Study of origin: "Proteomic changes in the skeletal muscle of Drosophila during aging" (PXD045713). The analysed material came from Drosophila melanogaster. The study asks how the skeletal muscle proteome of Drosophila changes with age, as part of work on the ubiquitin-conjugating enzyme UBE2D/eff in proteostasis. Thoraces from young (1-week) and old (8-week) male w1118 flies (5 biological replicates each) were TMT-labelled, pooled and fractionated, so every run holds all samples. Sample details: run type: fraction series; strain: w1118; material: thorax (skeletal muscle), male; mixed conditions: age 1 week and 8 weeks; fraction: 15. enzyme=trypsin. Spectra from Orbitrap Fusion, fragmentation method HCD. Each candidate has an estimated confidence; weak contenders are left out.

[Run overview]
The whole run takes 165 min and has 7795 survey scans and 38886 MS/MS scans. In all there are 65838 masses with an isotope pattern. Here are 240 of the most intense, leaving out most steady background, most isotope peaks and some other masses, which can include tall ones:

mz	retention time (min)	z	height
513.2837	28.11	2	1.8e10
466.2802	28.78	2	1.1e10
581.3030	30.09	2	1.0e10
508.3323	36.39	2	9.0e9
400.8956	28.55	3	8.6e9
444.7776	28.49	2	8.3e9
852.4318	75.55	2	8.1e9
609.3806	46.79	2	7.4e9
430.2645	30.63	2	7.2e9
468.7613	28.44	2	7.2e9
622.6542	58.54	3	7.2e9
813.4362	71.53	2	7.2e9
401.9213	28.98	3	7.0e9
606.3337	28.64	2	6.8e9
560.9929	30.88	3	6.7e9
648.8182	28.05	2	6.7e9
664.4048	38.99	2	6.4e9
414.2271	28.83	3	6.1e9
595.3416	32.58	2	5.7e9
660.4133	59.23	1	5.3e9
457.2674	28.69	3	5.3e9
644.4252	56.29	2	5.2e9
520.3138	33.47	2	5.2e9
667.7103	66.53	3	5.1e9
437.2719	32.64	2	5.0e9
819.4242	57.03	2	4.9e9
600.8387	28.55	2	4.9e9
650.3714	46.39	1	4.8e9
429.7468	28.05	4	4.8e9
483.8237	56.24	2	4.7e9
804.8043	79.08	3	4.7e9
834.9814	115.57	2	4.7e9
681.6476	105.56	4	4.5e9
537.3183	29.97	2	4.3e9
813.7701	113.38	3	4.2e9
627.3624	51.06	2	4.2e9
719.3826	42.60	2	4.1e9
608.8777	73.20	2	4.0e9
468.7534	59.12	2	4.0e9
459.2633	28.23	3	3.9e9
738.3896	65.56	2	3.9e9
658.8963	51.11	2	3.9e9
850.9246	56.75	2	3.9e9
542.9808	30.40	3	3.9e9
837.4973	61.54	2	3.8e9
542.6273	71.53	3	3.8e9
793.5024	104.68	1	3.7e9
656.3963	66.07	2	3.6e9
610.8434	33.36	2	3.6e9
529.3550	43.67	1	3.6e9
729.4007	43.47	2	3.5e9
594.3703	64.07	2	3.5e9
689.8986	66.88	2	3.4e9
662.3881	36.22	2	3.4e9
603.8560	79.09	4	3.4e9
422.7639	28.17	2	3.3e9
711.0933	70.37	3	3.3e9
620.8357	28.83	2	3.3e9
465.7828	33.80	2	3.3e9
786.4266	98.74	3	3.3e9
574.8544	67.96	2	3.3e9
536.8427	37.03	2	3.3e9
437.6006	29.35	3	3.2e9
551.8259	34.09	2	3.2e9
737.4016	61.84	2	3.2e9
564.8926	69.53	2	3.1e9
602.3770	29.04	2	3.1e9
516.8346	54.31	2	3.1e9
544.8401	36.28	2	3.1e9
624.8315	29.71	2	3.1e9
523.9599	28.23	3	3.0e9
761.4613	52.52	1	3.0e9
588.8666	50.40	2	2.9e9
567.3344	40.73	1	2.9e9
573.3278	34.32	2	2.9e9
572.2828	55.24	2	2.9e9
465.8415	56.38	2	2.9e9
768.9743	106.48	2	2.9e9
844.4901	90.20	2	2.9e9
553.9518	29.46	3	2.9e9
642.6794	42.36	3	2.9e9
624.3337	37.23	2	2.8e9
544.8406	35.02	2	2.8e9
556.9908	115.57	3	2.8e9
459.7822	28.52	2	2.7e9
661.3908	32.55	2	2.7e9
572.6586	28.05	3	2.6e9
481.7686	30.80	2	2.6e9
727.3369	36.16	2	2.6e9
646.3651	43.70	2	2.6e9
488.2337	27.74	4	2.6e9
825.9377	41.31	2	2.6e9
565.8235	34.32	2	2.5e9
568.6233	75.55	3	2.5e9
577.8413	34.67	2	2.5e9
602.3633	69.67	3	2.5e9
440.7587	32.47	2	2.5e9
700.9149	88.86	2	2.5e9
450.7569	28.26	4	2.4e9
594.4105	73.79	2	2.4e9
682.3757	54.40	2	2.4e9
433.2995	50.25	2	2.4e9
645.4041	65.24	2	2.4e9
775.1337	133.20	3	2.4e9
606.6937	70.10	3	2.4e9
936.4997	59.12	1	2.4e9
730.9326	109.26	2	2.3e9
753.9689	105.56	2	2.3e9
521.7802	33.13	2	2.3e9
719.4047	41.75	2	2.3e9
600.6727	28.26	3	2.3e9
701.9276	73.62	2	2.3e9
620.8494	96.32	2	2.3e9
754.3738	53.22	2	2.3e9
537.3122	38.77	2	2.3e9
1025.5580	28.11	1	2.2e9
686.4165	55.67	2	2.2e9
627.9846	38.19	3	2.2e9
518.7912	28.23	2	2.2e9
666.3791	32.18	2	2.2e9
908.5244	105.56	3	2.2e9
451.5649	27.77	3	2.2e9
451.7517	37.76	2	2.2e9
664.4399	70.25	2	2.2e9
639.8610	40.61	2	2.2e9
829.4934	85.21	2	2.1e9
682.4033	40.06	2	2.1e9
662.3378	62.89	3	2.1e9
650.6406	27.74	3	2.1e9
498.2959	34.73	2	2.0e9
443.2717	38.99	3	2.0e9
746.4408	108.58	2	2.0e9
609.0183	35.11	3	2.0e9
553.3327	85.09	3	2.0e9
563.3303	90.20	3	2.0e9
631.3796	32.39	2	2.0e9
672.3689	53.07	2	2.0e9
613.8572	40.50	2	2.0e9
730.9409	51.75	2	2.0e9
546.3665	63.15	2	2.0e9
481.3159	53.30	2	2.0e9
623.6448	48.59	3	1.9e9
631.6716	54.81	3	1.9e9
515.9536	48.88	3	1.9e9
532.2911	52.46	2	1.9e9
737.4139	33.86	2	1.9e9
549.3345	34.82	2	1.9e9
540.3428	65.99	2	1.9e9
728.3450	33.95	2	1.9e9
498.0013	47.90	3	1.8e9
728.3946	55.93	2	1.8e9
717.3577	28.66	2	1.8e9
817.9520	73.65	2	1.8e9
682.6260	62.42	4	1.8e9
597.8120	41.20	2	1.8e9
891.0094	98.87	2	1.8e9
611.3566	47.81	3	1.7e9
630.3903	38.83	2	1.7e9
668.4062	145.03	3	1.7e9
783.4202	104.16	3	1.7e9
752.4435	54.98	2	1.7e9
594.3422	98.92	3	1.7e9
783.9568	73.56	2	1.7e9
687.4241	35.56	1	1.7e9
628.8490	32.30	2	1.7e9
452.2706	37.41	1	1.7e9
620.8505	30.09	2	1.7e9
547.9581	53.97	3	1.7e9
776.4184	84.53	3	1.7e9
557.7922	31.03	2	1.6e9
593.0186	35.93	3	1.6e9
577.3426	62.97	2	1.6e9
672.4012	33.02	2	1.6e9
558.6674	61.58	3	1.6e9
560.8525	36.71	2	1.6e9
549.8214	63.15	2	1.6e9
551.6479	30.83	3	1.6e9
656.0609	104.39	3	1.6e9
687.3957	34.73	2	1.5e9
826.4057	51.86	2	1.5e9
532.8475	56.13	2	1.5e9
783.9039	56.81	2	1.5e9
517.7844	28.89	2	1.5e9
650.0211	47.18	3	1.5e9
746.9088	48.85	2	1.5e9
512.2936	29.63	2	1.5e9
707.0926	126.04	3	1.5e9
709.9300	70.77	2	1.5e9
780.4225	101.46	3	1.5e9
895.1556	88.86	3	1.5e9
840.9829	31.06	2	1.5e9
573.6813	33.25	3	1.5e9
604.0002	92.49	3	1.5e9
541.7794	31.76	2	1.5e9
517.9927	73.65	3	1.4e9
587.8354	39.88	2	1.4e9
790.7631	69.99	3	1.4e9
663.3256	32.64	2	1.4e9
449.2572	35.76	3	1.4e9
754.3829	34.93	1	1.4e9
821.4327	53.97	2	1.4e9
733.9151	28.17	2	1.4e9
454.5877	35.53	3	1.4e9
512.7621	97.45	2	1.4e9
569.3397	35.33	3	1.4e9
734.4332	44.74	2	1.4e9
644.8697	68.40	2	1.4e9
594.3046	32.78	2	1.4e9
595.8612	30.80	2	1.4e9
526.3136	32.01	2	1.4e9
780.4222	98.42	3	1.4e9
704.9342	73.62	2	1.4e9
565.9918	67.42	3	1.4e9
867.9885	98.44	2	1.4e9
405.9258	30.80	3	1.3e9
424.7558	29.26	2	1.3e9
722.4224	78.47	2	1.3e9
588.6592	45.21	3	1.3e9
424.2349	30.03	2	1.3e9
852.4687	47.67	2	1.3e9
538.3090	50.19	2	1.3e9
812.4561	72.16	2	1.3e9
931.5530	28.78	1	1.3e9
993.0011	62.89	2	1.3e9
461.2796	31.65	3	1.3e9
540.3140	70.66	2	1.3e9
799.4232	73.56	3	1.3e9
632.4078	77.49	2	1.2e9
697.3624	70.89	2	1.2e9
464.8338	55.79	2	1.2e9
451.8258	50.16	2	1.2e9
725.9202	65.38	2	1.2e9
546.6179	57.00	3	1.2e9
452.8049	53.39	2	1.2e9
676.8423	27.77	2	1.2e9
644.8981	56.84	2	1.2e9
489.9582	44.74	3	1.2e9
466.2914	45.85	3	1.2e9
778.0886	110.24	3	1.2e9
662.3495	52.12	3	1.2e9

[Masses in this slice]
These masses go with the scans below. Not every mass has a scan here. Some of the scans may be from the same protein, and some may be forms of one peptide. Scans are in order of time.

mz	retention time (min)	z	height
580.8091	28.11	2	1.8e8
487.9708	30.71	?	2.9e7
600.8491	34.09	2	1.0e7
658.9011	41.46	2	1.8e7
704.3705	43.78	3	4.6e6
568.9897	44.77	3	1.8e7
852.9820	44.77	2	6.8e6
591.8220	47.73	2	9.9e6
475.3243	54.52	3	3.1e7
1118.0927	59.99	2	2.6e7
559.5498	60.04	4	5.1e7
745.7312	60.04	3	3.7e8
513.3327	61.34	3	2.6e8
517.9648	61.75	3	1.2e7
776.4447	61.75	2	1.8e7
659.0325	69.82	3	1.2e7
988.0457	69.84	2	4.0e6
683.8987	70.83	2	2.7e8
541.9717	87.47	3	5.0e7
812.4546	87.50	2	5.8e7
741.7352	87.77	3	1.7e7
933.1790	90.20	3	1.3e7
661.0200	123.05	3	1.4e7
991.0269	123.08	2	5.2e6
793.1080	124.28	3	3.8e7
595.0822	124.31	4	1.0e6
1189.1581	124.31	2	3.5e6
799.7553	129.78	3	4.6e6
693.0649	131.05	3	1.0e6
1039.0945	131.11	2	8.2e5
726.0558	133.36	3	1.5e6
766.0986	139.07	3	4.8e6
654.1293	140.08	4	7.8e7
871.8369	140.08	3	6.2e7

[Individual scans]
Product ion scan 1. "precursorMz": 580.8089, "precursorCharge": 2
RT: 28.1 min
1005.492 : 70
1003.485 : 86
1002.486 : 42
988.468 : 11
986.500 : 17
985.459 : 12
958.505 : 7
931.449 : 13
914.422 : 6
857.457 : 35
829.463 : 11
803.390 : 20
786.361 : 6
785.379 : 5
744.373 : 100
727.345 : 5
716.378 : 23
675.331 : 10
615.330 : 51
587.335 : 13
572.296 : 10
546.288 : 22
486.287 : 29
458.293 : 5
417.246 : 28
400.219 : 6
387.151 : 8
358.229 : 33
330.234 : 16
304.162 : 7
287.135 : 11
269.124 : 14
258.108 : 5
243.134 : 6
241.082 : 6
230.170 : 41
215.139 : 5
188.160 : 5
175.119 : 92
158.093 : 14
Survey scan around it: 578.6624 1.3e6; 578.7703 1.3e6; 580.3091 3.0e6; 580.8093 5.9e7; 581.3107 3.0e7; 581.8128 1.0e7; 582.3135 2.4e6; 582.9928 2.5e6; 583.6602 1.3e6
Possible peptides:
#1 [+229.1629]-QQEELER 99%
Peak identities:
175.119	y1+
304.162	y2+
417.246	y3+
546.288	y4+
675.331	y5+
803.390	y6+
358.229	b1+
486.287	b2+
615.330	b3+
744.373	b4+
857.457	b5+
986.500	b6+
158.093	y1-NH3+
287.135	y2-NH3+
400.219	y3-NH3+
785.379	y6-H2O+
786.361	y6-NH3+
727.345	b4-NH3+
330.234	a1+
458.293	a2+
587.335	a3+
716.378	a4+
829.463	a5+
958.505	a6+
572.296	precursor-NH3++
215.139	internal EL-CO
243.134	internal EL
258.108	internal QE
387.151	internal QEE
230.170	whole tag

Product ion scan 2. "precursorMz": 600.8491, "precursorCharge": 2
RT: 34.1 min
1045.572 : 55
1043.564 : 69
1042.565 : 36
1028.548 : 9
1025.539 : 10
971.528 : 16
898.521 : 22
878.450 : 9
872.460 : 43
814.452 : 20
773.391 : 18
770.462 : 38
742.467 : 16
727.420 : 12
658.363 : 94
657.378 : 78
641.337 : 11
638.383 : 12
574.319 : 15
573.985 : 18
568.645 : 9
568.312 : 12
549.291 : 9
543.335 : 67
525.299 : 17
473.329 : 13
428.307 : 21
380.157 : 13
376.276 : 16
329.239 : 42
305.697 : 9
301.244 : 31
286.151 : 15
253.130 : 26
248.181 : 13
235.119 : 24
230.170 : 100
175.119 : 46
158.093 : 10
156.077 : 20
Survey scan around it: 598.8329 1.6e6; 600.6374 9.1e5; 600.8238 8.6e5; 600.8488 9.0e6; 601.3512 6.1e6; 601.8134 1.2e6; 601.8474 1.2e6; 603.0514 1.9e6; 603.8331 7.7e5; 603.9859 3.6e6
Possible peptides:
#1 [+229.1629]-VVDNLQQR 99%
Peak identities:
175.119	y1+
658.363	y5+
773.391	y6+
872.460	y7+
329.239	b1+
428.307	b2+
543.335	b3+
657.378	b4+
770.462	b5+
898.521	b6+
158.093	y1-NH3+
286.151	y2-NH3+
641.337	y5-NH3+
301.244	a1+
742.467	a5+
230.170	whole tag

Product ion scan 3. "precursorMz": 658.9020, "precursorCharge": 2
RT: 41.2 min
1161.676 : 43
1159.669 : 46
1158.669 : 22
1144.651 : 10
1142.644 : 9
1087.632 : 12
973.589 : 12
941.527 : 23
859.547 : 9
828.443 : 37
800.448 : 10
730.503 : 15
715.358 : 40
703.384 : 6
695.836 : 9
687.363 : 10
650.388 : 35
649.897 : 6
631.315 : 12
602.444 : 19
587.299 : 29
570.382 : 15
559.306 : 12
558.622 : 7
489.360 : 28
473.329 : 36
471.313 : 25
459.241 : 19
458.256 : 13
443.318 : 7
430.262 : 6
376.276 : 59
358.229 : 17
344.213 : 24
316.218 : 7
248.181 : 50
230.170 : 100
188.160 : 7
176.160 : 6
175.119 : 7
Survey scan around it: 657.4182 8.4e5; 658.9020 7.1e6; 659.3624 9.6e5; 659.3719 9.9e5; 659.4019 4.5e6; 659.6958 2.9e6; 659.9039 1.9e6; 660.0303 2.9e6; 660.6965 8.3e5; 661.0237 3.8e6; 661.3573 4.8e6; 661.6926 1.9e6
Possible peptides:
#1 [+229.1629]-NNEQLLK[+229.1629] 99%
Peak identities:
376.276	y1+
489.360	y2+
602.444	y3+
730.503	y4+
859.547	y5+
973.589	y6+
344.213	b1+
458.256	b2+
587.299	b3+
715.358	b4+
828.443	b5+
941.527	b6+
316.218	a1+
430.262	a2+
559.306	a3+
687.363	a4+
800.448	a5+
649.897	precursor-H2O++
650.388	precursor-NH3++
230.170	whole tag

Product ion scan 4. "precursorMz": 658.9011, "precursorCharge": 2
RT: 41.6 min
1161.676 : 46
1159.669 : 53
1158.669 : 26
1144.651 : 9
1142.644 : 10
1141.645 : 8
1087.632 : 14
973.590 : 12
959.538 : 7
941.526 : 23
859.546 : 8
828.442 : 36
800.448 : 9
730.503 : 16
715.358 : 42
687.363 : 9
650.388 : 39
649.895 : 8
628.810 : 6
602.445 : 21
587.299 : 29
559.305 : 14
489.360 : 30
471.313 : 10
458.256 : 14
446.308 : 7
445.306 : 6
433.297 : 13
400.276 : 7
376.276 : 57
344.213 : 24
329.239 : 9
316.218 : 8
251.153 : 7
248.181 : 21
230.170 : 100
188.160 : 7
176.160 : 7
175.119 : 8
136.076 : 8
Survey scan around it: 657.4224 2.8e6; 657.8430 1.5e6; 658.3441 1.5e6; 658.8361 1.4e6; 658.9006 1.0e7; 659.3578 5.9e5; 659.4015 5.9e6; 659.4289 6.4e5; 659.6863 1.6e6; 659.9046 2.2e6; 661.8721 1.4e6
Same precursor as scan 3 and at about the same time. Shared peaks include that scan's b5+, b6+, y1+, y2+, y3+, y4+, y5+ and y6+.
Possible peptides:
#1 [+229.1629]-NNEQLLK[+229.1629] 99%
Peak identities:
376.276	y1+
489.360	y2+
602.445	y3+
730.503	y4+
859.546	y5+
973.590	y6+
344.213	b1+
458.256	b2+
587.299	b3+
715.358	b4+
828.442	b5+
941.526	b6+
316.218	a1+
559.305	a3+
687.363	a4+
800.448	a5+
649.895	precursor-H2O++
650.388	precursor-NH3++
230.170	whole tag

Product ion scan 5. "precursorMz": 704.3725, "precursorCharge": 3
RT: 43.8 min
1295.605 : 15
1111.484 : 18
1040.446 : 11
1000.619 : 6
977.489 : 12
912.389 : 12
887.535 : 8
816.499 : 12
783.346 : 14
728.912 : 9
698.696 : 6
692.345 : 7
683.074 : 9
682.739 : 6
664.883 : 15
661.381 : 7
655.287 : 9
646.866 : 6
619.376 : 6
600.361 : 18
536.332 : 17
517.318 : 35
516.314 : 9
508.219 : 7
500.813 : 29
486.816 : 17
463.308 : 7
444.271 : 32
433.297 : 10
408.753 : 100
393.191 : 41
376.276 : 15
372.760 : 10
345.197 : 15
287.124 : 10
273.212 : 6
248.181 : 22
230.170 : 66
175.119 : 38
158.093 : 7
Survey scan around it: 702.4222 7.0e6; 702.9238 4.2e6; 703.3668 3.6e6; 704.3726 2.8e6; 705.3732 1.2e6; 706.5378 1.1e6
Possible peptides:
#1 [+229.1629]-K[+229.1629]NDALAQEQFDSMR 99%
Peak identities:
175.119	y1+
393.191	y3+
508.219	y4+
655.287	y5+
783.346	y6+
912.389	y7+
1040.446	y8+
1111.484	y9+
1295.605	y11+
816.499	b3+
408.753	b3++
887.535	b4+
444.271	b4++
1000.619	b5+
500.813	b5++
536.332	b6++
600.361	b7++
664.883	b8++
728.912	b9++
158.093	y1-NH3+
698.696	precursor-NH3+++
230.170	whole tag

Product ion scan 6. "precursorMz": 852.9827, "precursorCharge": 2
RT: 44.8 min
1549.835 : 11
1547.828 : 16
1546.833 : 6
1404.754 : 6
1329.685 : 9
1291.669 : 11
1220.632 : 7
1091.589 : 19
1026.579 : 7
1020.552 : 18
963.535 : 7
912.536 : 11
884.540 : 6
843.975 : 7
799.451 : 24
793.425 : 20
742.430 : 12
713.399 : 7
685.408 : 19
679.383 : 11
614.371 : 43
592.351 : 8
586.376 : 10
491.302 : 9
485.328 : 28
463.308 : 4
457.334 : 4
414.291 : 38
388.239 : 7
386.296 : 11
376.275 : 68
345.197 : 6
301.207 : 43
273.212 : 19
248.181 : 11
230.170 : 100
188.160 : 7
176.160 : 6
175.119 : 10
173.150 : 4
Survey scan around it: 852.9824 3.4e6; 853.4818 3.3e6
Possible peptides:
#1 [+229.1629]-ALAEAGGINSTDK[+229.1629] 99%
Peak identities:
376.275	y1+
491.302	y2+
592.351	y3+
679.383	y4+
793.425	y5+
963.535	y7+
1020.552	y8+
1091.589	y9+
1220.632	y10+
1291.669	y11+
1404.754	y12+
301.207	b1+
414.291	b2+
485.328	b3+
614.371	b4+
685.408	b5+
742.430	b6+
799.451	b7+
912.536	b8+
1026.579	b9+
1329.685	b12+
273.212	a1+
386.296	a2+
457.334	a3+
586.376	a4+
884.540	a8+
843.975	precursor-H2O++
230.170	whole tag

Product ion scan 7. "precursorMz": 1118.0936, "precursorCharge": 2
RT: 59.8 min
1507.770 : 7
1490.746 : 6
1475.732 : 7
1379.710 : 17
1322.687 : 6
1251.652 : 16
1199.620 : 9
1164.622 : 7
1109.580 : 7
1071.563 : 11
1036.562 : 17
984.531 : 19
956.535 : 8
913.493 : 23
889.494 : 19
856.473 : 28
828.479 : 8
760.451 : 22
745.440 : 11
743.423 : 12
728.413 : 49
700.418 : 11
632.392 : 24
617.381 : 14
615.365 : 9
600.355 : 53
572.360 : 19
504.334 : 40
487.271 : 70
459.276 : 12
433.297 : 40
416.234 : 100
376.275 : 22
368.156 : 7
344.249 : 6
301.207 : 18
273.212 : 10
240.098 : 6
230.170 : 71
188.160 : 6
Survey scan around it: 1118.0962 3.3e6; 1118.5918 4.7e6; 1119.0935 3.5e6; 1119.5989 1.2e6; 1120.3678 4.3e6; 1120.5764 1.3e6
Possible peptides:
#1 [+229.1629]-ADALQQGASQFEQQAGK[+229.1629] 99%
Peak identities:
376.275	y1+
433.297	y2+
504.334	y3+
632.392	y4+
760.451	y5+
889.494	y6+
1036.562	y7+
1164.622	y8+
1251.652	y9+
1322.687	y10+
1379.710	y11+
1507.770	y12+
301.207	b1+
416.234	b2+
487.271	b3+
600.355	b4+
728.413	b5+
856.473	b6+
913.493	b7+
984.531	b8+
1071.563	b9+
1199.620	b10+
1475.732	b12+
615.365	y4-NH3+
743.423	y5-NH3+
1490.746	y12-NH3+
273.212	a1+
459.276	a3+
572.360	a4+
700.418	a5+
828.479	a6+
956.535	a8+
1109.580	precursor-NH3++
230.170	whole tag

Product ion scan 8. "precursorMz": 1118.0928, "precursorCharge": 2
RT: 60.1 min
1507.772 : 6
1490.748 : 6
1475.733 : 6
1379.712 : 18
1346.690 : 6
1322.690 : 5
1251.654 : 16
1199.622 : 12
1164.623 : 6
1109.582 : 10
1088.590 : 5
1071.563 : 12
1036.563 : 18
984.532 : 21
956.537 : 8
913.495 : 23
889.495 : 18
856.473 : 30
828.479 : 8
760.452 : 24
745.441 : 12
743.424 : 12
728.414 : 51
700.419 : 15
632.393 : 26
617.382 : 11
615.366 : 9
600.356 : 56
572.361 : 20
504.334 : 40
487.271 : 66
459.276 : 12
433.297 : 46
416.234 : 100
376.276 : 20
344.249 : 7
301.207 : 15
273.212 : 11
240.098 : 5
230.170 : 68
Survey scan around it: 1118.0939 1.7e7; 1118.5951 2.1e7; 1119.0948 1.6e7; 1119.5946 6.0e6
Same precursor as scan 7 and at about the same time. Shared peaks include that scan's y5+, y6+, y7+, y8+, y9+, y10+, y11+ and y12+.
Possible peptides:
#1 [+229.1629]-ADALQQGASQFEQQAGK[+229.1629] 99%
Peak identities:
376.276	y1+
433.297	y2+
504.334	y3+
632.393	y4+
760.452	y5+
889.495	y6+
1036.563	y7+
1164.623	y8+
1251.654	y9+
1322.690	y10+
1379.712	y11+
1507.772	y12+
301.207	b1+
416.234	b2+
487.271	b3+
600.356	b4+
728.414	b5+
856.473	b6+
913.495	b7+
984.532	b8+
1071.563	b9+
1199.622	b10+
1346.690	b11+
1475.733	b12+
615.366	y4-NH3+
743.424	y5-NH3+
1490.748	y12-NH3+
273.212	a1+
459.276	a3+
572.361	a4+
700.419	a5+
828.479	a6+
956.537	a8+
1109.582	precursor-NH3++
230.170	whole tag

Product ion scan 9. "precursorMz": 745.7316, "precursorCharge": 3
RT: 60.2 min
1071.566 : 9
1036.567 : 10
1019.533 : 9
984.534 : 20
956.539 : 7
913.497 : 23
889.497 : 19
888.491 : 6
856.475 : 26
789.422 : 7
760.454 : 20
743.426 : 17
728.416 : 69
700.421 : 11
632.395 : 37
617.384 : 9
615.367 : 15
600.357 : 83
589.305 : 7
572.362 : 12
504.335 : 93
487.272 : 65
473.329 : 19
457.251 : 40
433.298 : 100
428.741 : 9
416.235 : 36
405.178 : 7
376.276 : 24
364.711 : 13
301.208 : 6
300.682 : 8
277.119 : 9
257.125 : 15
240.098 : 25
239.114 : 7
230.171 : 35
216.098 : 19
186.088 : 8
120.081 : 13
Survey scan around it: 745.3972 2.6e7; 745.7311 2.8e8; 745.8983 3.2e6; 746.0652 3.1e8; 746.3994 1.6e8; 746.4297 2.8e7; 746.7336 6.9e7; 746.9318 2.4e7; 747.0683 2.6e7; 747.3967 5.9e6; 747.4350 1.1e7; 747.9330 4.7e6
Same neutral mass as scan 7, in a different charge state and at about the same time. Recurring here: scan 7's b9+, y1+, y2+, y3+, y4+, y5+, y6+ and y7+.
Possible peptides:
#1 [+229.1629]-ADALQQGASQFEQQAGK[+229.1629] 99%
Peak identities:
376.276	y1+
433.298	y2+
504.335	y3+
632.395	y4+
760.454	y5+
889.497	y6+
1036.567	y7+
301.208	b1+
416.235	b2+
487.272	b3+
600.357	b4+
728.416	b5+
856.475	b6+
913.497	b7+
984.534	b8+
1071.566	b9+
615.367	y4-NH3+
743.426	y5-NH3+
1019.533	y7-NH3+
572.362	a4+
700.421	a5+
956.539	a8+
186.088	internal QG
216.098	internal SQ
257.125	internal QQ
277.119	internal FE
405.178	internal QFE
120.081	imm(F)
230.171	whole tag

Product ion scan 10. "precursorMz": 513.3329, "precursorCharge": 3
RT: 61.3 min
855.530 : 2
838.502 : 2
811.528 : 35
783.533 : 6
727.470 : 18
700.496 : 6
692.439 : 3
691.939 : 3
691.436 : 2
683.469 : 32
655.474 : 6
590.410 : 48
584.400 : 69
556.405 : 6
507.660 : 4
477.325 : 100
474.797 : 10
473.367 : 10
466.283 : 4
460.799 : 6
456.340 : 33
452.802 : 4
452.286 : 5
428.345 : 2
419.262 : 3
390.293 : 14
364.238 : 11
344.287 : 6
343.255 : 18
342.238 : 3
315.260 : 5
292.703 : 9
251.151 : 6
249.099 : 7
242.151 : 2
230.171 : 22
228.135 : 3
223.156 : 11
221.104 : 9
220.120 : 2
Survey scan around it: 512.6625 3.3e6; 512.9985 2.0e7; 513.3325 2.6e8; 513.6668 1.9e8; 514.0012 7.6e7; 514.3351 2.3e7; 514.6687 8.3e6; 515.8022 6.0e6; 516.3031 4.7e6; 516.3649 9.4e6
Possible peptides: unassigned

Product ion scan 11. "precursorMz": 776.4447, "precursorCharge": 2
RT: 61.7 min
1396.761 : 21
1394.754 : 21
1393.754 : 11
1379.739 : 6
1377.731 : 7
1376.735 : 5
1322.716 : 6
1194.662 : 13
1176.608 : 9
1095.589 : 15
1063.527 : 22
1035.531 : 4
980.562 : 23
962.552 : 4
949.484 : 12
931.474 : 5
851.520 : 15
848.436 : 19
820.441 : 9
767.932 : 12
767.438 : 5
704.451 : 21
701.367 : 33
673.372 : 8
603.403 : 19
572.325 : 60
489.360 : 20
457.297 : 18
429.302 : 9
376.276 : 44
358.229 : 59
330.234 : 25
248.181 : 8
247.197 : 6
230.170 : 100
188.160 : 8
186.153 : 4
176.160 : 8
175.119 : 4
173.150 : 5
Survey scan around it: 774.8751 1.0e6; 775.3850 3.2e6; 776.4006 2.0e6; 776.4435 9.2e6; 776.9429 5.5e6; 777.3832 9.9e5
Possible peptides:
#1 [+229.1629]-QVDEFTNLK[+229.1629] 99%
Peak identities:
376.276	y1+
489.360	y2+
603.403	y3+
704.451	y4+
851.520	y5+
980.562	y6+
1095.589	y7+
1194.662	y8+
358.229	b1+
457.297	b2+
572.325	b3+
701.367	b4+
848.436	b5+
949.484	b6+
1063.527	b7+
1176.608	b8+
962.552	y6-H2O+
931.474	b6-H2O+
330.234	a1+
429.302	a2+
673.372	a4+
820.441	a5+
1035.531	a7+
767.438	precursor-H2O++
767.932	precursor-NH3++
230.170	whole tag

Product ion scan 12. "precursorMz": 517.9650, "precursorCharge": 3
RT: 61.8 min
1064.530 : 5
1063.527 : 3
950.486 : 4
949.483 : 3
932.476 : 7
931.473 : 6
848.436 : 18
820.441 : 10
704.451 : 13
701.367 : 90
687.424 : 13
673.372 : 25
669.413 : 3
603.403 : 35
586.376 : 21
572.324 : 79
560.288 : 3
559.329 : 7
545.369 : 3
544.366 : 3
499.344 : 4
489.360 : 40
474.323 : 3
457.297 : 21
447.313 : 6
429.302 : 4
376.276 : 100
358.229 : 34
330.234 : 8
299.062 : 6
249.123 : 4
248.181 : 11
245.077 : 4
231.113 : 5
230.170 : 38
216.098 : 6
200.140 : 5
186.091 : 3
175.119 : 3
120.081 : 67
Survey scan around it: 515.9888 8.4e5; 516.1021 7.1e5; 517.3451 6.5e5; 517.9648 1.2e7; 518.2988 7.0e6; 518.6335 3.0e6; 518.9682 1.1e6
Same neutral mass as scan 11, in a different charge state and at about the same time. Shared peaks include scan 11's b4+, b5+, b6+, b7+, y1+, y2+, y3+ and y4+.
Possible peptides:
#1 [+229.1629]-QVDEFTNLK[+229.1629] 99%
Peak identities:
376.276	y1+
489.360	y2+
603.403	y3+
704.451	y4+
358.229	b1+
457.297	b2+
572.324	b3+
701.367	b4+
848.436	b5+
949.483	b6+
1063.527	b7+
586.376	y3-NH3+
687.424	y4-NH3+
931.473	b6-H2O+
330.234	a1+
429.302	a2+
673.372	a4+
820.441	a5+
216.098	internal TN
231.113	internal FT-H2O
245.077	internal DE
249.123	internal FT
120.081	imm(F)
230.170	whole tag
932.476	b6-H2O+ iso1
950.486	b6+ iso1

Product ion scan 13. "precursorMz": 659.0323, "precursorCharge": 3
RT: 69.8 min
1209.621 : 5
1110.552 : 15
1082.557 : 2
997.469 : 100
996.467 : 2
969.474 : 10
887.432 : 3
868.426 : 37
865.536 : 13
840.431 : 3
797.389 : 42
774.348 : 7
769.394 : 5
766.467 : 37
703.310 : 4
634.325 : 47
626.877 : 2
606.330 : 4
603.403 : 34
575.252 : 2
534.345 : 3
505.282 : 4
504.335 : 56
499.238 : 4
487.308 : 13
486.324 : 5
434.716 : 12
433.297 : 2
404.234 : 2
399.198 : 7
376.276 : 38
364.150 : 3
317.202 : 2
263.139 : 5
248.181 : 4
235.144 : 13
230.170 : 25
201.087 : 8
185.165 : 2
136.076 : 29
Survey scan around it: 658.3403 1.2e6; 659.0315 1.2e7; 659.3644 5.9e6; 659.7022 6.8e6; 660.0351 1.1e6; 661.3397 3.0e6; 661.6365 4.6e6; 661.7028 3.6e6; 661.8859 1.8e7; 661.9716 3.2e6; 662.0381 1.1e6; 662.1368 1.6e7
Possible peptides:
#1 [+229.1629]-SSTEYAEIVYVQK[+229.1629] 99%
Peak identities:
376.276	y1+
504.335	y2+
603.403	y3+
766.467	y4+
865.536	y5+
317.202	b1+
404.234	b2+
505.282	b3+
634.325	b4+
797.389	b5+
868.426	b6+
997.469	b7+
1110.552	b8+
1209.621	b9+
486.324	y2-H2O+
487.308	y2-NH3+
606.330	a4+
769.394	a5+
840.431	a6+
969.474	a7+
1082.557	a8+
201.087	internal AE
235.144	internal VY-CO
263.139	internal VY
364.150	internal EYA
136.076	imm(Y)
230.170	whole tag

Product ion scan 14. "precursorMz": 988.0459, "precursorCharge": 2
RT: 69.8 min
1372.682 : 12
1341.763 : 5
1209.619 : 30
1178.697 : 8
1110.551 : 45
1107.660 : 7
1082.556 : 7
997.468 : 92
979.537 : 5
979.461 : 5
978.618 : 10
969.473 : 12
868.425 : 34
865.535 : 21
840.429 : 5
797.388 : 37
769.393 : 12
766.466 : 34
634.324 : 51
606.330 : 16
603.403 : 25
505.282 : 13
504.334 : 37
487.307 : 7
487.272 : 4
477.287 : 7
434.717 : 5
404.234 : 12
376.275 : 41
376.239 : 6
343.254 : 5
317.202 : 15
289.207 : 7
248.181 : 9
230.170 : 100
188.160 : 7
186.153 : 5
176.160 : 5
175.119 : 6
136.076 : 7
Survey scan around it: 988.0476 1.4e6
The same neutral mass as scan 13, in a different charge state and at about the same time. The peaks in common include that scan's b7+, b8+, b9+, y1+, y2+, y3+, y4+ and y5+.
Possible peptides:
#1 [+229.1629]-SSTEYAEIVYVQK[+229.1629] 99%
Peak identities:
376.275	y1+
504.334	y2+
603.403	y3+
766.466	y4+
865.535	y5+
978.618	y6+
1107.660	y7+
1178.697	y8+
1341.763	y9+
317.202	b1+
404.234	b2+
505.282	b3+
634.324	b4+
797.388	b5+
868.425	b6+
997.468	b7+
1110.551	b8+
1209.619	b9+
1372.682	b10+
487.307	y2-NH3+
487.272	b3-H2O+
979.461	b7-H2O+
289.207	a1+
376.239	a2+
477.287	a3+
606.330	a4+
769.393	a5+
840.429	a6+
969.473	a7+
1082.556	a8+
979.537	precursor-NH3++
136.076	imm(Y)
230.170	whole tag

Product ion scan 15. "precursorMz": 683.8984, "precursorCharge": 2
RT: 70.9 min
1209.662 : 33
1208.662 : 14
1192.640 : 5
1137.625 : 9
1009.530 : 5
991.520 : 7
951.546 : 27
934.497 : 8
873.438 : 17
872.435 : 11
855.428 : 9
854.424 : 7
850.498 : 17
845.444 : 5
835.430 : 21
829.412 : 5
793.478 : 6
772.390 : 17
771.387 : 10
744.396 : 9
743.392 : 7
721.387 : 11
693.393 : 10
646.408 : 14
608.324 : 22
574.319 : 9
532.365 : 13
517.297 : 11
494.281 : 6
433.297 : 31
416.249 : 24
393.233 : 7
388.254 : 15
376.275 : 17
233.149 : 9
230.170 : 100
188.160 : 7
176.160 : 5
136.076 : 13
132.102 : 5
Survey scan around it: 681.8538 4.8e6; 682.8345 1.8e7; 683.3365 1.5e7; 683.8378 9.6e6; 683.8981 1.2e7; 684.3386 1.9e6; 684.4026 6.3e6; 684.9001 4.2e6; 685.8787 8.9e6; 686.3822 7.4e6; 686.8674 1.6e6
Possible peptides:
#1 [+229.1629]-WTGFNVGK[+229.1629] 99%
Peak identities:
376.275	y1+
433.297	y2+
532.365	y3+
646.408	y4+
793.478	y5+
850.498	y6+
951.546	y7+
416.249	b1+
517.297	b2+
574.319	b3+
721.387	b4+
835.430	b5+
934.497	b6+
991.520	b7+
388.254	a1+
693.393	a4+
230.170	whole tag

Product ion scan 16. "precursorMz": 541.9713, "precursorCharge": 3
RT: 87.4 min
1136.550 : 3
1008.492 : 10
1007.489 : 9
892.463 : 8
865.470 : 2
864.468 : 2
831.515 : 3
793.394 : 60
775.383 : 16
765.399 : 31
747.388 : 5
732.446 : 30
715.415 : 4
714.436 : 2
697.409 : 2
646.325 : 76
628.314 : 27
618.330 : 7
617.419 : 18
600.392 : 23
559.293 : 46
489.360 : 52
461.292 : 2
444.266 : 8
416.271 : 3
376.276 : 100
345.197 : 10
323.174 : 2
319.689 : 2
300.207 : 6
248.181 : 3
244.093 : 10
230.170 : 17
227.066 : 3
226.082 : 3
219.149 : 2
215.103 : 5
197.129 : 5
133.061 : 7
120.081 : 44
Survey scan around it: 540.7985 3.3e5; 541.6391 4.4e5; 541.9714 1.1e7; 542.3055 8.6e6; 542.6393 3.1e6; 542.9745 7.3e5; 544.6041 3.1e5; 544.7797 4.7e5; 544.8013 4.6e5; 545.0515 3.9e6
Possible peptides:
#1 [+229.1629]-DVDSFVDQLK[+229.1629] 99%
Peak identities:
376.276	y1+
489.360	y2+
617.419	y3+
732.446	y4+
831.515	y5+
345.197	b1+
444.266	b2+
559.293	b3+
646.325	b4+
793.394	b5+
892.463	b6+
1007.489	b7+
600.392	y3-NH3+
714.436	y4-H2O+
715.415	y4-NH3+
628.314	b4-H2O+
775.383	b5-H2O+
416.271	a2+
618.330	a4+
765.399	a5+
864.468	a6+
215.103	internal VD
244.093	internal DQ
120.081	imm(F)
230.170	whole tag
865.470	a6+ iso1
1008.492	b7+ iso1

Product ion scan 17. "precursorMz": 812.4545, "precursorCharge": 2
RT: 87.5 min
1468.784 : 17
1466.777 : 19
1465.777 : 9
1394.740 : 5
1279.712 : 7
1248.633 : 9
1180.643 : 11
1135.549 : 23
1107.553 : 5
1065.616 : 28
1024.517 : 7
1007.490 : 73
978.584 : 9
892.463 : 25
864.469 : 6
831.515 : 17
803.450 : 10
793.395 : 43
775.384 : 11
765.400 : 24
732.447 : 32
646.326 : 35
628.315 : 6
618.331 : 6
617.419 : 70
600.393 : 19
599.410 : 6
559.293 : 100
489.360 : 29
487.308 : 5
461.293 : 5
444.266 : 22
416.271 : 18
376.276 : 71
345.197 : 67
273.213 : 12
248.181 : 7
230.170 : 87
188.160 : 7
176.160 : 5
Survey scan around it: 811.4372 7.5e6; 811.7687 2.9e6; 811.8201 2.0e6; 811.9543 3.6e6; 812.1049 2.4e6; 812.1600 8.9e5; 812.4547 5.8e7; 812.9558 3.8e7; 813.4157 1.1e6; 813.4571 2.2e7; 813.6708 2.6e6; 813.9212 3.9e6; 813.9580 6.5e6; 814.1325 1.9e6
The same neutral mass as scan 16, at another charge and at about the same time. Shared peaks include scan 16's b5+, b6+, b7+, y1+, y2+, y3+, y4+ and y5+.
Possible peptides:
#1 [+229.1629]-DVDSFVDQLK[+229.1629] 99%
Peak identities:
376.276	y1+
489.360	y2+
617.419	y3+
732.447	y4+
831.515	y5+
978.584	y6+
1065.616	y7+
1180.643	y8+
1279.712	y9+
345.197	b1+
444.266	b2+
559.293	b3+
646.326	b4+
793.395	b5+
892.463	b6+
1007.490	b7+
1135.549	b8+
1248.633	b9+
599.410	y3-H2O+
600.393	y3-NH3+
628.315	b4-H2O+
775.384	b5-H2O+
416.271	a2+
618.331	a4+
765.400	a5+
864.469	a6+
1107.553	a8+
803.450	precursor-H2O++
230.170	whole tag

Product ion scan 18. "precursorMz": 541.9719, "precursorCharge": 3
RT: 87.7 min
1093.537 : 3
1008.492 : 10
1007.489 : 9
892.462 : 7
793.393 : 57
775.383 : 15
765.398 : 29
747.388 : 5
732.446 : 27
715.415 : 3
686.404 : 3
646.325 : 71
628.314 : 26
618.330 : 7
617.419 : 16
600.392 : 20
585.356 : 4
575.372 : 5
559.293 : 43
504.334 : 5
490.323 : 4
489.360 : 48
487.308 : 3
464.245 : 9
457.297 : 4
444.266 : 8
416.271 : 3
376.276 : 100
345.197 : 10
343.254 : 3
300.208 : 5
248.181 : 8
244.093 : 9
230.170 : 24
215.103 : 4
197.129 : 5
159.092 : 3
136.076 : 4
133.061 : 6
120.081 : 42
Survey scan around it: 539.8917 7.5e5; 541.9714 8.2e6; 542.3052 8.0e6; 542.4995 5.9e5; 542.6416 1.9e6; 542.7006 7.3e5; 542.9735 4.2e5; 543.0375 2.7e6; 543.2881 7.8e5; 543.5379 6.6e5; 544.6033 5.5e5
Same neutral mass as scan 17, in a different charge state and at about the same time. The peaks in common include that scan's b4+, b5+, b6+, b7+, y1+, y2+, y3+ and y4+.
Possible peptides:
#1 [+229.1629]-DVDSFVDQLK[+229.1629] 99%
Peak identities:
376.276	y1+
489.360	y2+
617.419	y3+
732.446	y4+
345.197	b1+
444.266	b2+
559.293	b3+
646.325	b4+
793.393	b5+
892.462	b6+
1007.489	b7+
600.392	y3-NH3+
715.415	y4-NH3+
628.314	b4-H2O+
775.383	b5-H2O+
416.271	a2+
618.330	a4+
765.398	a5+
215.103	internal VD
244.093	internal DQ
120.081	imm(F)
230.170	whole tag
1008.492	b7+ iso1

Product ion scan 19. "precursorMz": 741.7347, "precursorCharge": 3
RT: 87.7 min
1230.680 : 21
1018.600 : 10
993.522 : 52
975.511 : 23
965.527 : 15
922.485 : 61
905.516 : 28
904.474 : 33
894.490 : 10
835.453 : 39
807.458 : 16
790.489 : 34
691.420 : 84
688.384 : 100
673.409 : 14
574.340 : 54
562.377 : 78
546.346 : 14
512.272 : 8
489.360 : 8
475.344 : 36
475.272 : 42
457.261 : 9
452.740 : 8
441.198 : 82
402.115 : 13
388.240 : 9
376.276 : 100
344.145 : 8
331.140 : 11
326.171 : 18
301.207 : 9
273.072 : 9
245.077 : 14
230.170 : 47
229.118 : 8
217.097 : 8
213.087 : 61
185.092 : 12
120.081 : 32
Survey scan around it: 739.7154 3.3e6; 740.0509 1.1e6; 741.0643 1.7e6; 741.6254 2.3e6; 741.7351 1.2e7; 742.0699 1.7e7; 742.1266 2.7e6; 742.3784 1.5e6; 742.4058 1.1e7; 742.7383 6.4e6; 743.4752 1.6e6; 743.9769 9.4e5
Possible peptides:
#1 [+229.1629]-ASSVNFSAPDLDVESVK[+229.1629] 99%
Peak identities:
376.276	y1+
475.344	y2+
562.377	y3+
691.420	y4+
790.489	y5+
905.516	y6+
1018.600	y7+
1230.680	y9+
301.207	b1+
388.240	b2+
475.272	b3+
574.340	b4+
688.384	b5+
835.453	b6+
922.485	b7+
993.522	b8+
673.409	y4-H2O+
457.261	b3-H2O+
904.474	b7-H2O+
975.511	b8-H2O+
546.346	a4+
807.458	a6+
894.490	a7+
965.527	a8+
185.092	internal PD-CO
213.087	internal PD
229.118	internal DL
326.171	internal PDL
344.145	internal DLD
441.198	internal PDLD
120.081	imm(F)
230.170	whole tag

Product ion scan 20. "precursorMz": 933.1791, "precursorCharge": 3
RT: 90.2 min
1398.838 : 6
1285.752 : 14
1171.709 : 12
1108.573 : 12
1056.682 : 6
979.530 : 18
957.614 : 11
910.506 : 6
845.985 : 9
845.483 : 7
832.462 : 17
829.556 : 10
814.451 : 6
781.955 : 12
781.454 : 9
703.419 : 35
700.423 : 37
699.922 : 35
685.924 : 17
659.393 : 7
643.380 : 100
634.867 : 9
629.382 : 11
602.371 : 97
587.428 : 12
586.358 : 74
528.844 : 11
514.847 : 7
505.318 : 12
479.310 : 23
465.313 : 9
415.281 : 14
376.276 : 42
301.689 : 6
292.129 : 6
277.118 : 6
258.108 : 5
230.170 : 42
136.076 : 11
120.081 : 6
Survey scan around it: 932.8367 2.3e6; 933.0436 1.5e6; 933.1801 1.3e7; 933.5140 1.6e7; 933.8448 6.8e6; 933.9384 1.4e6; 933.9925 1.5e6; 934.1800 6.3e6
Possible peptides:
#1 [+229.1629]-K[+229.1629]LEQVDNLYQEFETPEK[+229.1629] 99%
Peak identities:
376.276	y1+
505.318	y2+
602.371	y3+
301.689	y3++
703.419	y4+
832.462	y5+
979.530	y6+
1108.573	y7+
587.428	b1+
829.556	b3+
415.281	b3++
957.614	b4+
479.310	b4++
1056.682	b5+
528.844	b5++
1171.709	b6+
586.358	b6++
1285.752	b7+
643.380	b7++
1398.838	b8+
699.922	b8++
781.454	b9++
845.483	b10++
814.451	y5-H2O+
634.867	b7-NH3++
258.108	internal EQ
277.118	internal EF
292.129	internal YQ
120.081	imm(F)
136.076	imm(Y)
230.170	whole tag
700.423	b8++ iso1
781.955	b9++ iso1
845.985	b10++ iso1

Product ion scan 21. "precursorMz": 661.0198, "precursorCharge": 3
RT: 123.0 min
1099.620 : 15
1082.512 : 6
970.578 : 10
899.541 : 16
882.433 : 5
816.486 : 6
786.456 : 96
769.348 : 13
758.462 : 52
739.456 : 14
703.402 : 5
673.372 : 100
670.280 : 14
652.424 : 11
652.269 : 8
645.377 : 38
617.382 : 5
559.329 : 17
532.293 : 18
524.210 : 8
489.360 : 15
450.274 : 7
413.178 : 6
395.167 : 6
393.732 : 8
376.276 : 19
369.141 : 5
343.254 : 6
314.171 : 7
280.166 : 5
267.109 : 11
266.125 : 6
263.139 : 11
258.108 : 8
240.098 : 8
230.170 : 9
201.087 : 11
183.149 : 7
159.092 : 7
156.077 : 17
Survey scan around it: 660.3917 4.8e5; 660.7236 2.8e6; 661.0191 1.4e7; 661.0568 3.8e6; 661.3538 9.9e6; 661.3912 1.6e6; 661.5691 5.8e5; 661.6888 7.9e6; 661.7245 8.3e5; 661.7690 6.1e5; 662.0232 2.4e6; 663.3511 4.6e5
Possible peptides:
#1 [+229.1629]-LSENLIAELVEQEQH 99%
Peak identities:
156.077	y1+
413.178	y3+
670.280	y5+
769.348	y6+
882.433	y7+
1082.512	y9+
343.254	b1+
559.329	b3+
673.372	b4+
786.456	b5+
899.541	b6+
970.578	b7+
1099.620	b8+
266.125	y2-H2O+
267.109	y2-NH3+
395.167	y3-H2O+
524.210	y4-NH3+
652.269	y5-H2O+
645.377	a4+
758.462	a5+
201.087	internal AE
240.098	internal EQ-H2O
258.108	internal EQ
314.171	internal IAE
230.170	whole tag

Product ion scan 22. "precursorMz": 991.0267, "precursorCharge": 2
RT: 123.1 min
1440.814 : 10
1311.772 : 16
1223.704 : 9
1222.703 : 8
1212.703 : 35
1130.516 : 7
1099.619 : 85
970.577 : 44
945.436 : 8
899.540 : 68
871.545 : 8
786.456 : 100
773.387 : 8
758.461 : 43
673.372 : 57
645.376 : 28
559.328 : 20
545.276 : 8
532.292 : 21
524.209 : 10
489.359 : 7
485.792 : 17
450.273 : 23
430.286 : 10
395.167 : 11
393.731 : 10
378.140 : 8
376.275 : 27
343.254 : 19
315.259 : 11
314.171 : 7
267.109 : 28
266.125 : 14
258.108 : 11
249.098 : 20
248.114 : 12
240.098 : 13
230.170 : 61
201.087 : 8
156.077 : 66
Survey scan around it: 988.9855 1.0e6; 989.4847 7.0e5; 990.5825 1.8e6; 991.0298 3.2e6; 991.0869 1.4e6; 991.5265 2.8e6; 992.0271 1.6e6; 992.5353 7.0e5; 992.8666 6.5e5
Same neutral mass as scan 21, in a different charge state and at about the same time. Recurring here: scan 21's b1+, b3+, b4+, b5+, b6+, b7+, b8+ and y1+.
Possible peptides:
#1 [+229.1629]-LSENLIAELVEQEQH 99%
Peak identities:
156.077	y1+
343.254	b1+
430.286	b2+
559.328	b3+
673.372	b4+
786.456	b5+
899.540	b6+
970.577	b7+
1099.619	b8+
1212.703	b9+
1311.772	b10+
1440.814	b11+
266.125	y2-H2O+
267.109	y2-NH3+
395.167	y3-H2O+
524.209	y4-NH3+
315.259	a1+
645.376	a4+
758.461	a5+
871.545	a6+
201.087	internal AE
240.098	internal EQ-H2O
258.108	internal EQ
314.171	internal IAE
230.170	whole tag

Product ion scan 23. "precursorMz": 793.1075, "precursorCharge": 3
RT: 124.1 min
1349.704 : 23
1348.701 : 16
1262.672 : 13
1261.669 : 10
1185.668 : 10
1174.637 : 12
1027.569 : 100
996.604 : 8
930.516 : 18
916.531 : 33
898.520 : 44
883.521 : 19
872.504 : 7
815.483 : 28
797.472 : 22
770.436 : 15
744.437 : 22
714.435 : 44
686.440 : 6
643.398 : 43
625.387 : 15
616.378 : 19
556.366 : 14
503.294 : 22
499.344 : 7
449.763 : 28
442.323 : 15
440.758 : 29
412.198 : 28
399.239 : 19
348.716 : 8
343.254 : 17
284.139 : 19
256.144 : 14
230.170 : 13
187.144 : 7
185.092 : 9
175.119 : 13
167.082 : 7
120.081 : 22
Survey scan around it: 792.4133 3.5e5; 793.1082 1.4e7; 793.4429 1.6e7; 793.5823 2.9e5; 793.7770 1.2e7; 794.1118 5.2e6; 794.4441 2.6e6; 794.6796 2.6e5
Possible peptides:
#1 [+229.1629]-IVGGSATTISSFPWQISLQR 99%
Peak identities:
175.119	y1+
503.294	y4+
616.378	y5+
744.437	y6+
930.516	y7+
1027.569	y8+
1174.637	y9+
1261.669	y10+
1348.701	y11+
343.254	b1+
442.323	b2+
499.344	b3+
556.366	b4+
643.398	b5+
714.435	b6+
815.483	b7+
916.531	b8+
399.239	y3-NH3+
625.387	b5-H2O+
797.472	b7-H2O+
898.520	b8-H2O+
1185.668	b11-H2O+
686.440	a6+
256.144	internal PW-CO
284.139	internal PW
412.198	internal PWQ
120.081	imm(F)
230.170	whole tag
1262.672	y10+ iso1
1349.704	y11+ iso1

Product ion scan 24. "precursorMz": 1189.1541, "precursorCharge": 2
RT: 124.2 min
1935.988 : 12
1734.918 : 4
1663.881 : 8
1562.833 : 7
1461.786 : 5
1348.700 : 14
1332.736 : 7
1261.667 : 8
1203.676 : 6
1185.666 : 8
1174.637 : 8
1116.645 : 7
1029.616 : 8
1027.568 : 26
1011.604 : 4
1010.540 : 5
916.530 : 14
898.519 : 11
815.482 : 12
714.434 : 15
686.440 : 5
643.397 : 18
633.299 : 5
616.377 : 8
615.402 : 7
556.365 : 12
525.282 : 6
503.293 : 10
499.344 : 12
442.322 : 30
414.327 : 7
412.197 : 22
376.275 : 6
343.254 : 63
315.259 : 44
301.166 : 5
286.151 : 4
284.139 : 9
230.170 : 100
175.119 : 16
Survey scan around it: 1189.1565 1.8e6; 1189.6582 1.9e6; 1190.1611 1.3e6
Same neutral mass as scan 23, at another charge and at about the same time. Shared peaks include scan 23's b8+, y1+, y4+, y5+, y8+, y9+, y10+ and y11+.
Possible peptides:
#1 [+229.1629]-IVGGSATTISSFPWQISLQR 99%
Peak identities:
175.119	y1+
503.293	y4+
616.377	y5+
1027.568	y8+
1174.637	y9+
1261.667	y10+
1348.700	y11+
1461.786	y12+
1562.833	y13+
1663.881	y14+
1734.918	y15+
1935.988	y18+
343.254	b1+
442.322	b2+
499.344	b3+
556.365	b4+
643.397	b5+
714.434	b6+
815.482	b7+
916.530	b8+
1029.616	b9+
1116.645	b10+
1203.676	b11+
286.151	y2-NH3+
1010.540	y8-NH3+
898.519	b8-H2O+
1011.604	b9-H2O+
1185.666	b11-H2O+
1332.736	b12-H2O+
315.259	a1+
414.327	a2+
615.402	a5+
686.440	a6+
284.139	internal PW
412.197	internal PWQ
525.282	internal PWQI
230.170	whole tag

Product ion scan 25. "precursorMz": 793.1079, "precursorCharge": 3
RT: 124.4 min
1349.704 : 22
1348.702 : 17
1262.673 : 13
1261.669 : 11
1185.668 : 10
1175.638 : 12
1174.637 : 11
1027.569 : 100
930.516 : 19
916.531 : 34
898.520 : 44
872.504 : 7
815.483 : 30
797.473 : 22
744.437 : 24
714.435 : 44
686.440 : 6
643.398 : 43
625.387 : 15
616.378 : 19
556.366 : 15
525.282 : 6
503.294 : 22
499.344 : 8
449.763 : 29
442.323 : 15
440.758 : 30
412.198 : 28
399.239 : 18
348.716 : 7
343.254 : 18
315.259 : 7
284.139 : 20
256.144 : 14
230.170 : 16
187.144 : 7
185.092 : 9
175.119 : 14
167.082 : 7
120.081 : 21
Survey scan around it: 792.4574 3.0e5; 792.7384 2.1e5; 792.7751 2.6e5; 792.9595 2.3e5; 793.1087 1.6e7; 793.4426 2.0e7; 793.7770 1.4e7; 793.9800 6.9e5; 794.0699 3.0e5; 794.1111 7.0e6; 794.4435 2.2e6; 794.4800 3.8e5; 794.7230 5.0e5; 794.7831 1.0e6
The same precursor as scan 23 and at about the same time. Shared peaks include scan 23's y4+, y5+, y6+, y7+, y8+, y9+, y10+ and y11+.
Possible peptides:
#1 [+229.1629]-IVGGSATTISSFPWQISLQR 99%
Peak identities:
175.119	y1+
503.294	y4+
616.378	y5+
744.437	y6+
930.516	y7+
1027.569	y8+
1174.637	y9+
1261.669	y10+
1348.702	y11+
343.254	b1+
442.323	b2+
499.344	b3+
556.366	b4+
643.398	b5+
714.435	b6+
815.483	b7+
916.531	b8+
399.239	y3-NH3+
625.387	b5-H2O+
797.473	b7-H2O+
898.520	b8-H2O+
1185.668	b11-H2O+
315.259	a1+
686.440	a6+
256.144	internal PW-CO
284.139	internal PW
412.198	internal PWQ
525.282	internal PWQI
120.081	imm(F)
230.170	whole tag
1175.638	y9+ iso1
1262.673	y10+ iso1
1349.704	y11+ iso1

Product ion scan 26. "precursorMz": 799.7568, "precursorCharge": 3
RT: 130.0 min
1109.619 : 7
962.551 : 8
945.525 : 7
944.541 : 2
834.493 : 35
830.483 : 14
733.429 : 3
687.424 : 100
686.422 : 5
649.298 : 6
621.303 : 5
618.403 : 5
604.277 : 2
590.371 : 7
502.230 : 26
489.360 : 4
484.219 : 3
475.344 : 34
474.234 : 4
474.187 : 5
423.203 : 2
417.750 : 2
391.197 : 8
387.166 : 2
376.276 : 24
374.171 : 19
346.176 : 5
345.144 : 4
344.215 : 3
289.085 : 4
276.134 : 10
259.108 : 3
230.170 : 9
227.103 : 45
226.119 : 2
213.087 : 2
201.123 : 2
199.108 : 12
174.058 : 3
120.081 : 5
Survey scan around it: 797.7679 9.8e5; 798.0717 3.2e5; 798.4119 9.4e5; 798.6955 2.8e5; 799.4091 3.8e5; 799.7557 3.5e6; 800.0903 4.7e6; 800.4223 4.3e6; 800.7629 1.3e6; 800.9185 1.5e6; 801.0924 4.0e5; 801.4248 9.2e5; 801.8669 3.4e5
Possible peptides:
#1 [+42.0106]-MDLSGPQTLNNILQPDELK[+229.1629] 90%
Peak identities:
376.276	y1+
489.360	y2+
618.403	y3+
733.429	y4+
830.483	y5+
174.058	b1+
289.085	b2+
374.171	a3+
230.170	whole tag

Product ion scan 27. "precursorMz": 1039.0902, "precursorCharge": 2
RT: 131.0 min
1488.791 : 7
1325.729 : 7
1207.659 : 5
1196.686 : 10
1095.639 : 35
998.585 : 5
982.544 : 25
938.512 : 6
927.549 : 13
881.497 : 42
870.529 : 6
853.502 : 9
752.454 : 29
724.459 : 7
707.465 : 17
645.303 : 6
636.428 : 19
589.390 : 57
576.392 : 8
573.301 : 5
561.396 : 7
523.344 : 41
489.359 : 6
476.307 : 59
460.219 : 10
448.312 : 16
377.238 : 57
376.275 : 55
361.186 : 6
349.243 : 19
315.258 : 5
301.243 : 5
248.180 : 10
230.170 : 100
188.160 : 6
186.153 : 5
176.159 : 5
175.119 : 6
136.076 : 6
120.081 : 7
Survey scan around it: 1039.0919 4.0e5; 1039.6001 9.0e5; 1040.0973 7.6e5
Possible peptides:
#1 [+229.1629]-FVLYETPAGYAIFK[+229.1629] 99%
Peak identities:
376.275	y1+
523.344	y2+
636.428	y3+
707.465	y4+
870.529	y5+
927.549	y6+
998.585	y7+
1095.639	y8+
1196.686	y9+
1325.729	y10+
1488.791	y11+
377.238	b1+
476.307	b2+
589.390	b3+
752.454	b4+
881.497	b5+
982.544	b6+
1207.659	b9+
853.502	y5-NH3+
349.243	a1+
448.312	a2+
561.396	a3+
724.459	a4+
460.219	internal PAGYA
573.301	internal PAGYAI
120.081	imm(F)
136.076	imm(Y)
230.170	whole tag

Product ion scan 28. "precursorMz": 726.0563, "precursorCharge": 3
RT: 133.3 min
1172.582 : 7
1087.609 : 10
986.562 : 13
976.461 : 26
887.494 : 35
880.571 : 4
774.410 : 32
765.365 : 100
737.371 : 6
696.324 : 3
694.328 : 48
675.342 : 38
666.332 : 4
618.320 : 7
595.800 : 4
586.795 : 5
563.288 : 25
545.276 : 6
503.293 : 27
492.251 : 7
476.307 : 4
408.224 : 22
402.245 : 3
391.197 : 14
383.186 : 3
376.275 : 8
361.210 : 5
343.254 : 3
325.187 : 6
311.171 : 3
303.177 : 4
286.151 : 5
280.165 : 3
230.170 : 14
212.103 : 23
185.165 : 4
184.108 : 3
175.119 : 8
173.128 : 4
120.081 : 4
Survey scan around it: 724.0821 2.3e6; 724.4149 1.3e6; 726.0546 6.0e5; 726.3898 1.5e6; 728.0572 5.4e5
Possible peptides:
#1 [+229.1629]-MMAMAPNLTVLVGDTVGAR 99%
Peak identities:
175.119	y1+
303.177	y3+
402.245	y4+
503.293	y5+
618.320	y6+
675.342	y7+
774.410	y8+
887.494	y9+
986.562	y10+
1087.609	y11+
361.210	b1+
492.251	b2+
563.288	b3+
694.328	b4+
765.365	b5+
976.461	b7+
286.151	y3-NH3+
545.276	b3-H2O+
1172.582	b9-H2O+
666.332	a4+
737.371	a5+
184.108	internal PN-CO
212.103	internal PN
325.187	internal PNL
230.170	whole tag

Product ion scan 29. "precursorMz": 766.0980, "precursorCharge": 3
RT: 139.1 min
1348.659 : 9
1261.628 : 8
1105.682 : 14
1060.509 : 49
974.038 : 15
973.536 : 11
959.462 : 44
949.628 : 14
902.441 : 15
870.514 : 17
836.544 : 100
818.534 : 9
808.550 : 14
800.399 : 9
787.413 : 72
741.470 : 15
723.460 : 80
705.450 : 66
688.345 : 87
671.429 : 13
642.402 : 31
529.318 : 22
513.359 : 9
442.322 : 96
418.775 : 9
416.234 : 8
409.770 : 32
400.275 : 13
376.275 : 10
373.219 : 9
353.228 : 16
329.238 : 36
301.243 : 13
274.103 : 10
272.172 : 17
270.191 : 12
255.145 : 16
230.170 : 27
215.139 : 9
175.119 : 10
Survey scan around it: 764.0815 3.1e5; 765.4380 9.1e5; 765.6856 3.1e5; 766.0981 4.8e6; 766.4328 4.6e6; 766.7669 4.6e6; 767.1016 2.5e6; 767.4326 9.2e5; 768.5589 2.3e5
Possible peptides:
#1 [+229.1629]-VLPPSLLSSLTGDVPSMTPR 99%
Peak identities:
175.119	y1+
272.172	y2+
373.219	y3+
688.345	y6+
787.413	y7+
902.441	y8+
959.462	y9+
1060.509	y10+
329.238	b1+
442.322	b2+
723.460	b5+
836.544	b6+
949.628	b7+
255.145	y2-NH3+
705.450	b5-H2O+
818.534	b6-H2O+
1105.682	b9-H2O+
301.243	a1+
808.550	a6+
215.139	internal LT
274.103	internal TGD
230.170	whole tag

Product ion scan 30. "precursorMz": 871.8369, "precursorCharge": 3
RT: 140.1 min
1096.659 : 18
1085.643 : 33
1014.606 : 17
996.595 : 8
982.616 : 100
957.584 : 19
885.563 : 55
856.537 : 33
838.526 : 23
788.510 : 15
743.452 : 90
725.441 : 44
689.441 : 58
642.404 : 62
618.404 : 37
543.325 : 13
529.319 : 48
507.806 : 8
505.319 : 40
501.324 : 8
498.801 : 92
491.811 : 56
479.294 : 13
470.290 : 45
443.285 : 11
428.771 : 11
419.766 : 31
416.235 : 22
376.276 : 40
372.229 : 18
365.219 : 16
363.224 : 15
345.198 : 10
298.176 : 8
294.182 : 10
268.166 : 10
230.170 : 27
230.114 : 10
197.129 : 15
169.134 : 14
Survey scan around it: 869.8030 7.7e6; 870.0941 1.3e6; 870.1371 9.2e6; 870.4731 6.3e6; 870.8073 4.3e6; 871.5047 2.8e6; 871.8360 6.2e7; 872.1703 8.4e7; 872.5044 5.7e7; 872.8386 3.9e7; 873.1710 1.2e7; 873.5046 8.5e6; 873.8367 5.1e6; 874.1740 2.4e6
Possible peptides:
#1 [+229.1629]-DAILTITGAMSTLNPPVALEK[+229.1629] 99%
Peak identities:
376.276	y1+
505.319	y2+
618.404	y3+
689.441	y4+
788.510	y5+
885.563	y6+
443.285	y6++
982.616	y7+
491.811	y7++
1096.659	y8+
345.198	b1+
416.235	b2+
529.319	b3+
642.404	b4+
743.452	b5+
856.537	b6+
957.584	b7+
1014.606	b8+
1085.643	b9+
725.441	b5-H2O+
838.526	b6-H2O+
996.595	b8-H2O+
501.324	a3+
169.134	internal PV-CO
197.129	internal PV
230.114	internal TGA
268.166	internal PVA
294.182	internal PPV
365.219	internal PPVA
230.170	whole tag

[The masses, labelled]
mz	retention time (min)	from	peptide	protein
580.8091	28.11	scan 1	[+229.1629]-QQEELER	Dap160
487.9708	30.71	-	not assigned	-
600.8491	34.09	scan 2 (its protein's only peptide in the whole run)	[+229.1629]-VVDNLQQR	egr (rests on one peptide)
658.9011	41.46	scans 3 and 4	[+229.1629]-NNEQLLK[+229.1629]	Mgtor
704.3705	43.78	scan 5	[+229.1629]-K[+229.1629]NDALAQEQFDSMR	Mgtor
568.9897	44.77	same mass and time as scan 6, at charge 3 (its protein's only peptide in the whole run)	[+229.1629]-ALAEAGGINSTDK[+229.1629]	tamo (rests on one peptide)
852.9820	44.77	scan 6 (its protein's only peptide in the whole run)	[+229.1629]-ALAEAGGINSTDK[+229.1629]	tamo (rests on one peptide)
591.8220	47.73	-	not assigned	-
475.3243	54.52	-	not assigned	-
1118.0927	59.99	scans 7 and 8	[+229.1629]-ADALQQGASQFEQQAGK[+229.1629]	nSyb
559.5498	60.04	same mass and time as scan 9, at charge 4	[+229.1629]-ADALQQGASQFEQQAGK[+229.1629]	nSyb
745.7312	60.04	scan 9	[+229.1629]-ADALQQGASQFEQQAGK[+229.1629]	nSyb
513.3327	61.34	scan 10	not assigned	-
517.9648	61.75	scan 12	[+229.1629]-QVDEFTNLK[+229.1629]	Mgtor
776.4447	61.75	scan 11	[+229.1629]-QVDEFTNLK[+229.1629]	Mgtor
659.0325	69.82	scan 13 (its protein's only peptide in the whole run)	[+229.1629]-SSTEYAEIVYVQK[+229.1629]	Fas3 (rests on one peptide)
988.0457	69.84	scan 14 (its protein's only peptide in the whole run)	[+229.1629]-SSTEYAEIVYVQK[+229.1629]	Fas3 (rests on one peptide)
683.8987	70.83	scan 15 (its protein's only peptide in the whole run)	[+229.1629]-WTGFNVGK[+229.1629]	Phosphatidylserine decarboxylase proenzyme, mitochondrial (C6TPB6) (rests on one peptide)
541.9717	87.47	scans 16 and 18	[+229.1629]-DVDSFVDQLK[+229.1629]	deltaCOP
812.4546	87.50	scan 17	[+229.1629]-DVDSFVDQLK[+229.1629]	deltaCOP
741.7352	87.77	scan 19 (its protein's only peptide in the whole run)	[+229.1629]-ASSVNFSAPDLDVESVK[+229.1629]	ArfGAP3 (rests on one peptide)
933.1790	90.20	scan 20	[+229.1629]-K[+229.1629]LEQVDNLYQEFETPEK[+229.1629]	nop5
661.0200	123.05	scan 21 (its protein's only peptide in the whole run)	[+229.1629]-LSENLIAELVEQEQH	Wwox (rests on one peptide)
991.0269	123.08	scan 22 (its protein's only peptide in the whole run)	[+229.1629]-LSENLIAELVEQEQH	Wwox (rests on one peptide)
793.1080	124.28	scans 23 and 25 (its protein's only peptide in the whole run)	[+229.1629]-IVGGSATTISSFPWQISLQR	trypsin (A1Z8J8) (or a close relative) (rests on one peptide)
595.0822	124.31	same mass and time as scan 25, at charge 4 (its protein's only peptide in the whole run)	[+229.1629]-IVGGSATTISSFPWQISLQR	trypsin (A1Z8J8) (or a close relative) (rests on one peptide)
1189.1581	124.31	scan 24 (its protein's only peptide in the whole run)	[+229.1629]-IVGGSATTISSFPWQISLQR	trypsin (A1Z8J8) (or a close relative) (rests on one peptide)
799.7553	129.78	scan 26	[+42.0106]-MDLSGPQTLNNILQPDELK[+229.1629]	Mgtor
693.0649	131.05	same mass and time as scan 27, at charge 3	[+229.1629]-FVLYETPAGYAIFK[+229.1629]	nop5
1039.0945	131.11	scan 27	[+229.1629]-FVLYETPAGYAIFK[+229.1629]	nop5
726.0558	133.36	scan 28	[+229.1629]-MMAMAPNLTVLVGDTVGAR	nop5
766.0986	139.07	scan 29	[+229.1629]-VLPPSLLSSLTGDVPSMTPR	Dap160
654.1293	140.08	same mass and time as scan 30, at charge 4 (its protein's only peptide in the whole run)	[+229.1629]-DAILTITGAMSTLNPPVALEK[+229.1629]	Galphas (rests on one peptide)
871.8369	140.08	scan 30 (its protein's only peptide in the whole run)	[+229.1629]-DAILTITGAMSTLNPPVALEK[+229.1629]	Galphas (rests on one peptide)

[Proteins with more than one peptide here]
- Scans 1 and 29: 2 peptides of Dynamin associated protein 160, isoform D (Dap160, M9ND00). These scans cover residues 90-109 and 380-386 of its 1190 residues.
- Scans 3, 4, 5, 11, 12 and 26: 4 peptides of Nucleoprotein TPR (Mgtor, A1Z8P9). These scans cover residues 1-19, 686-699, 1200-1206 and 1417-1425 of its 2346 residues.
- Scans 20, 27 and 28: 3 peptides of Nucleolar protein 58 (nop5, Q9VM69). These scans cover residues 2-15, 21-37 and 280-298 of its 511 residues.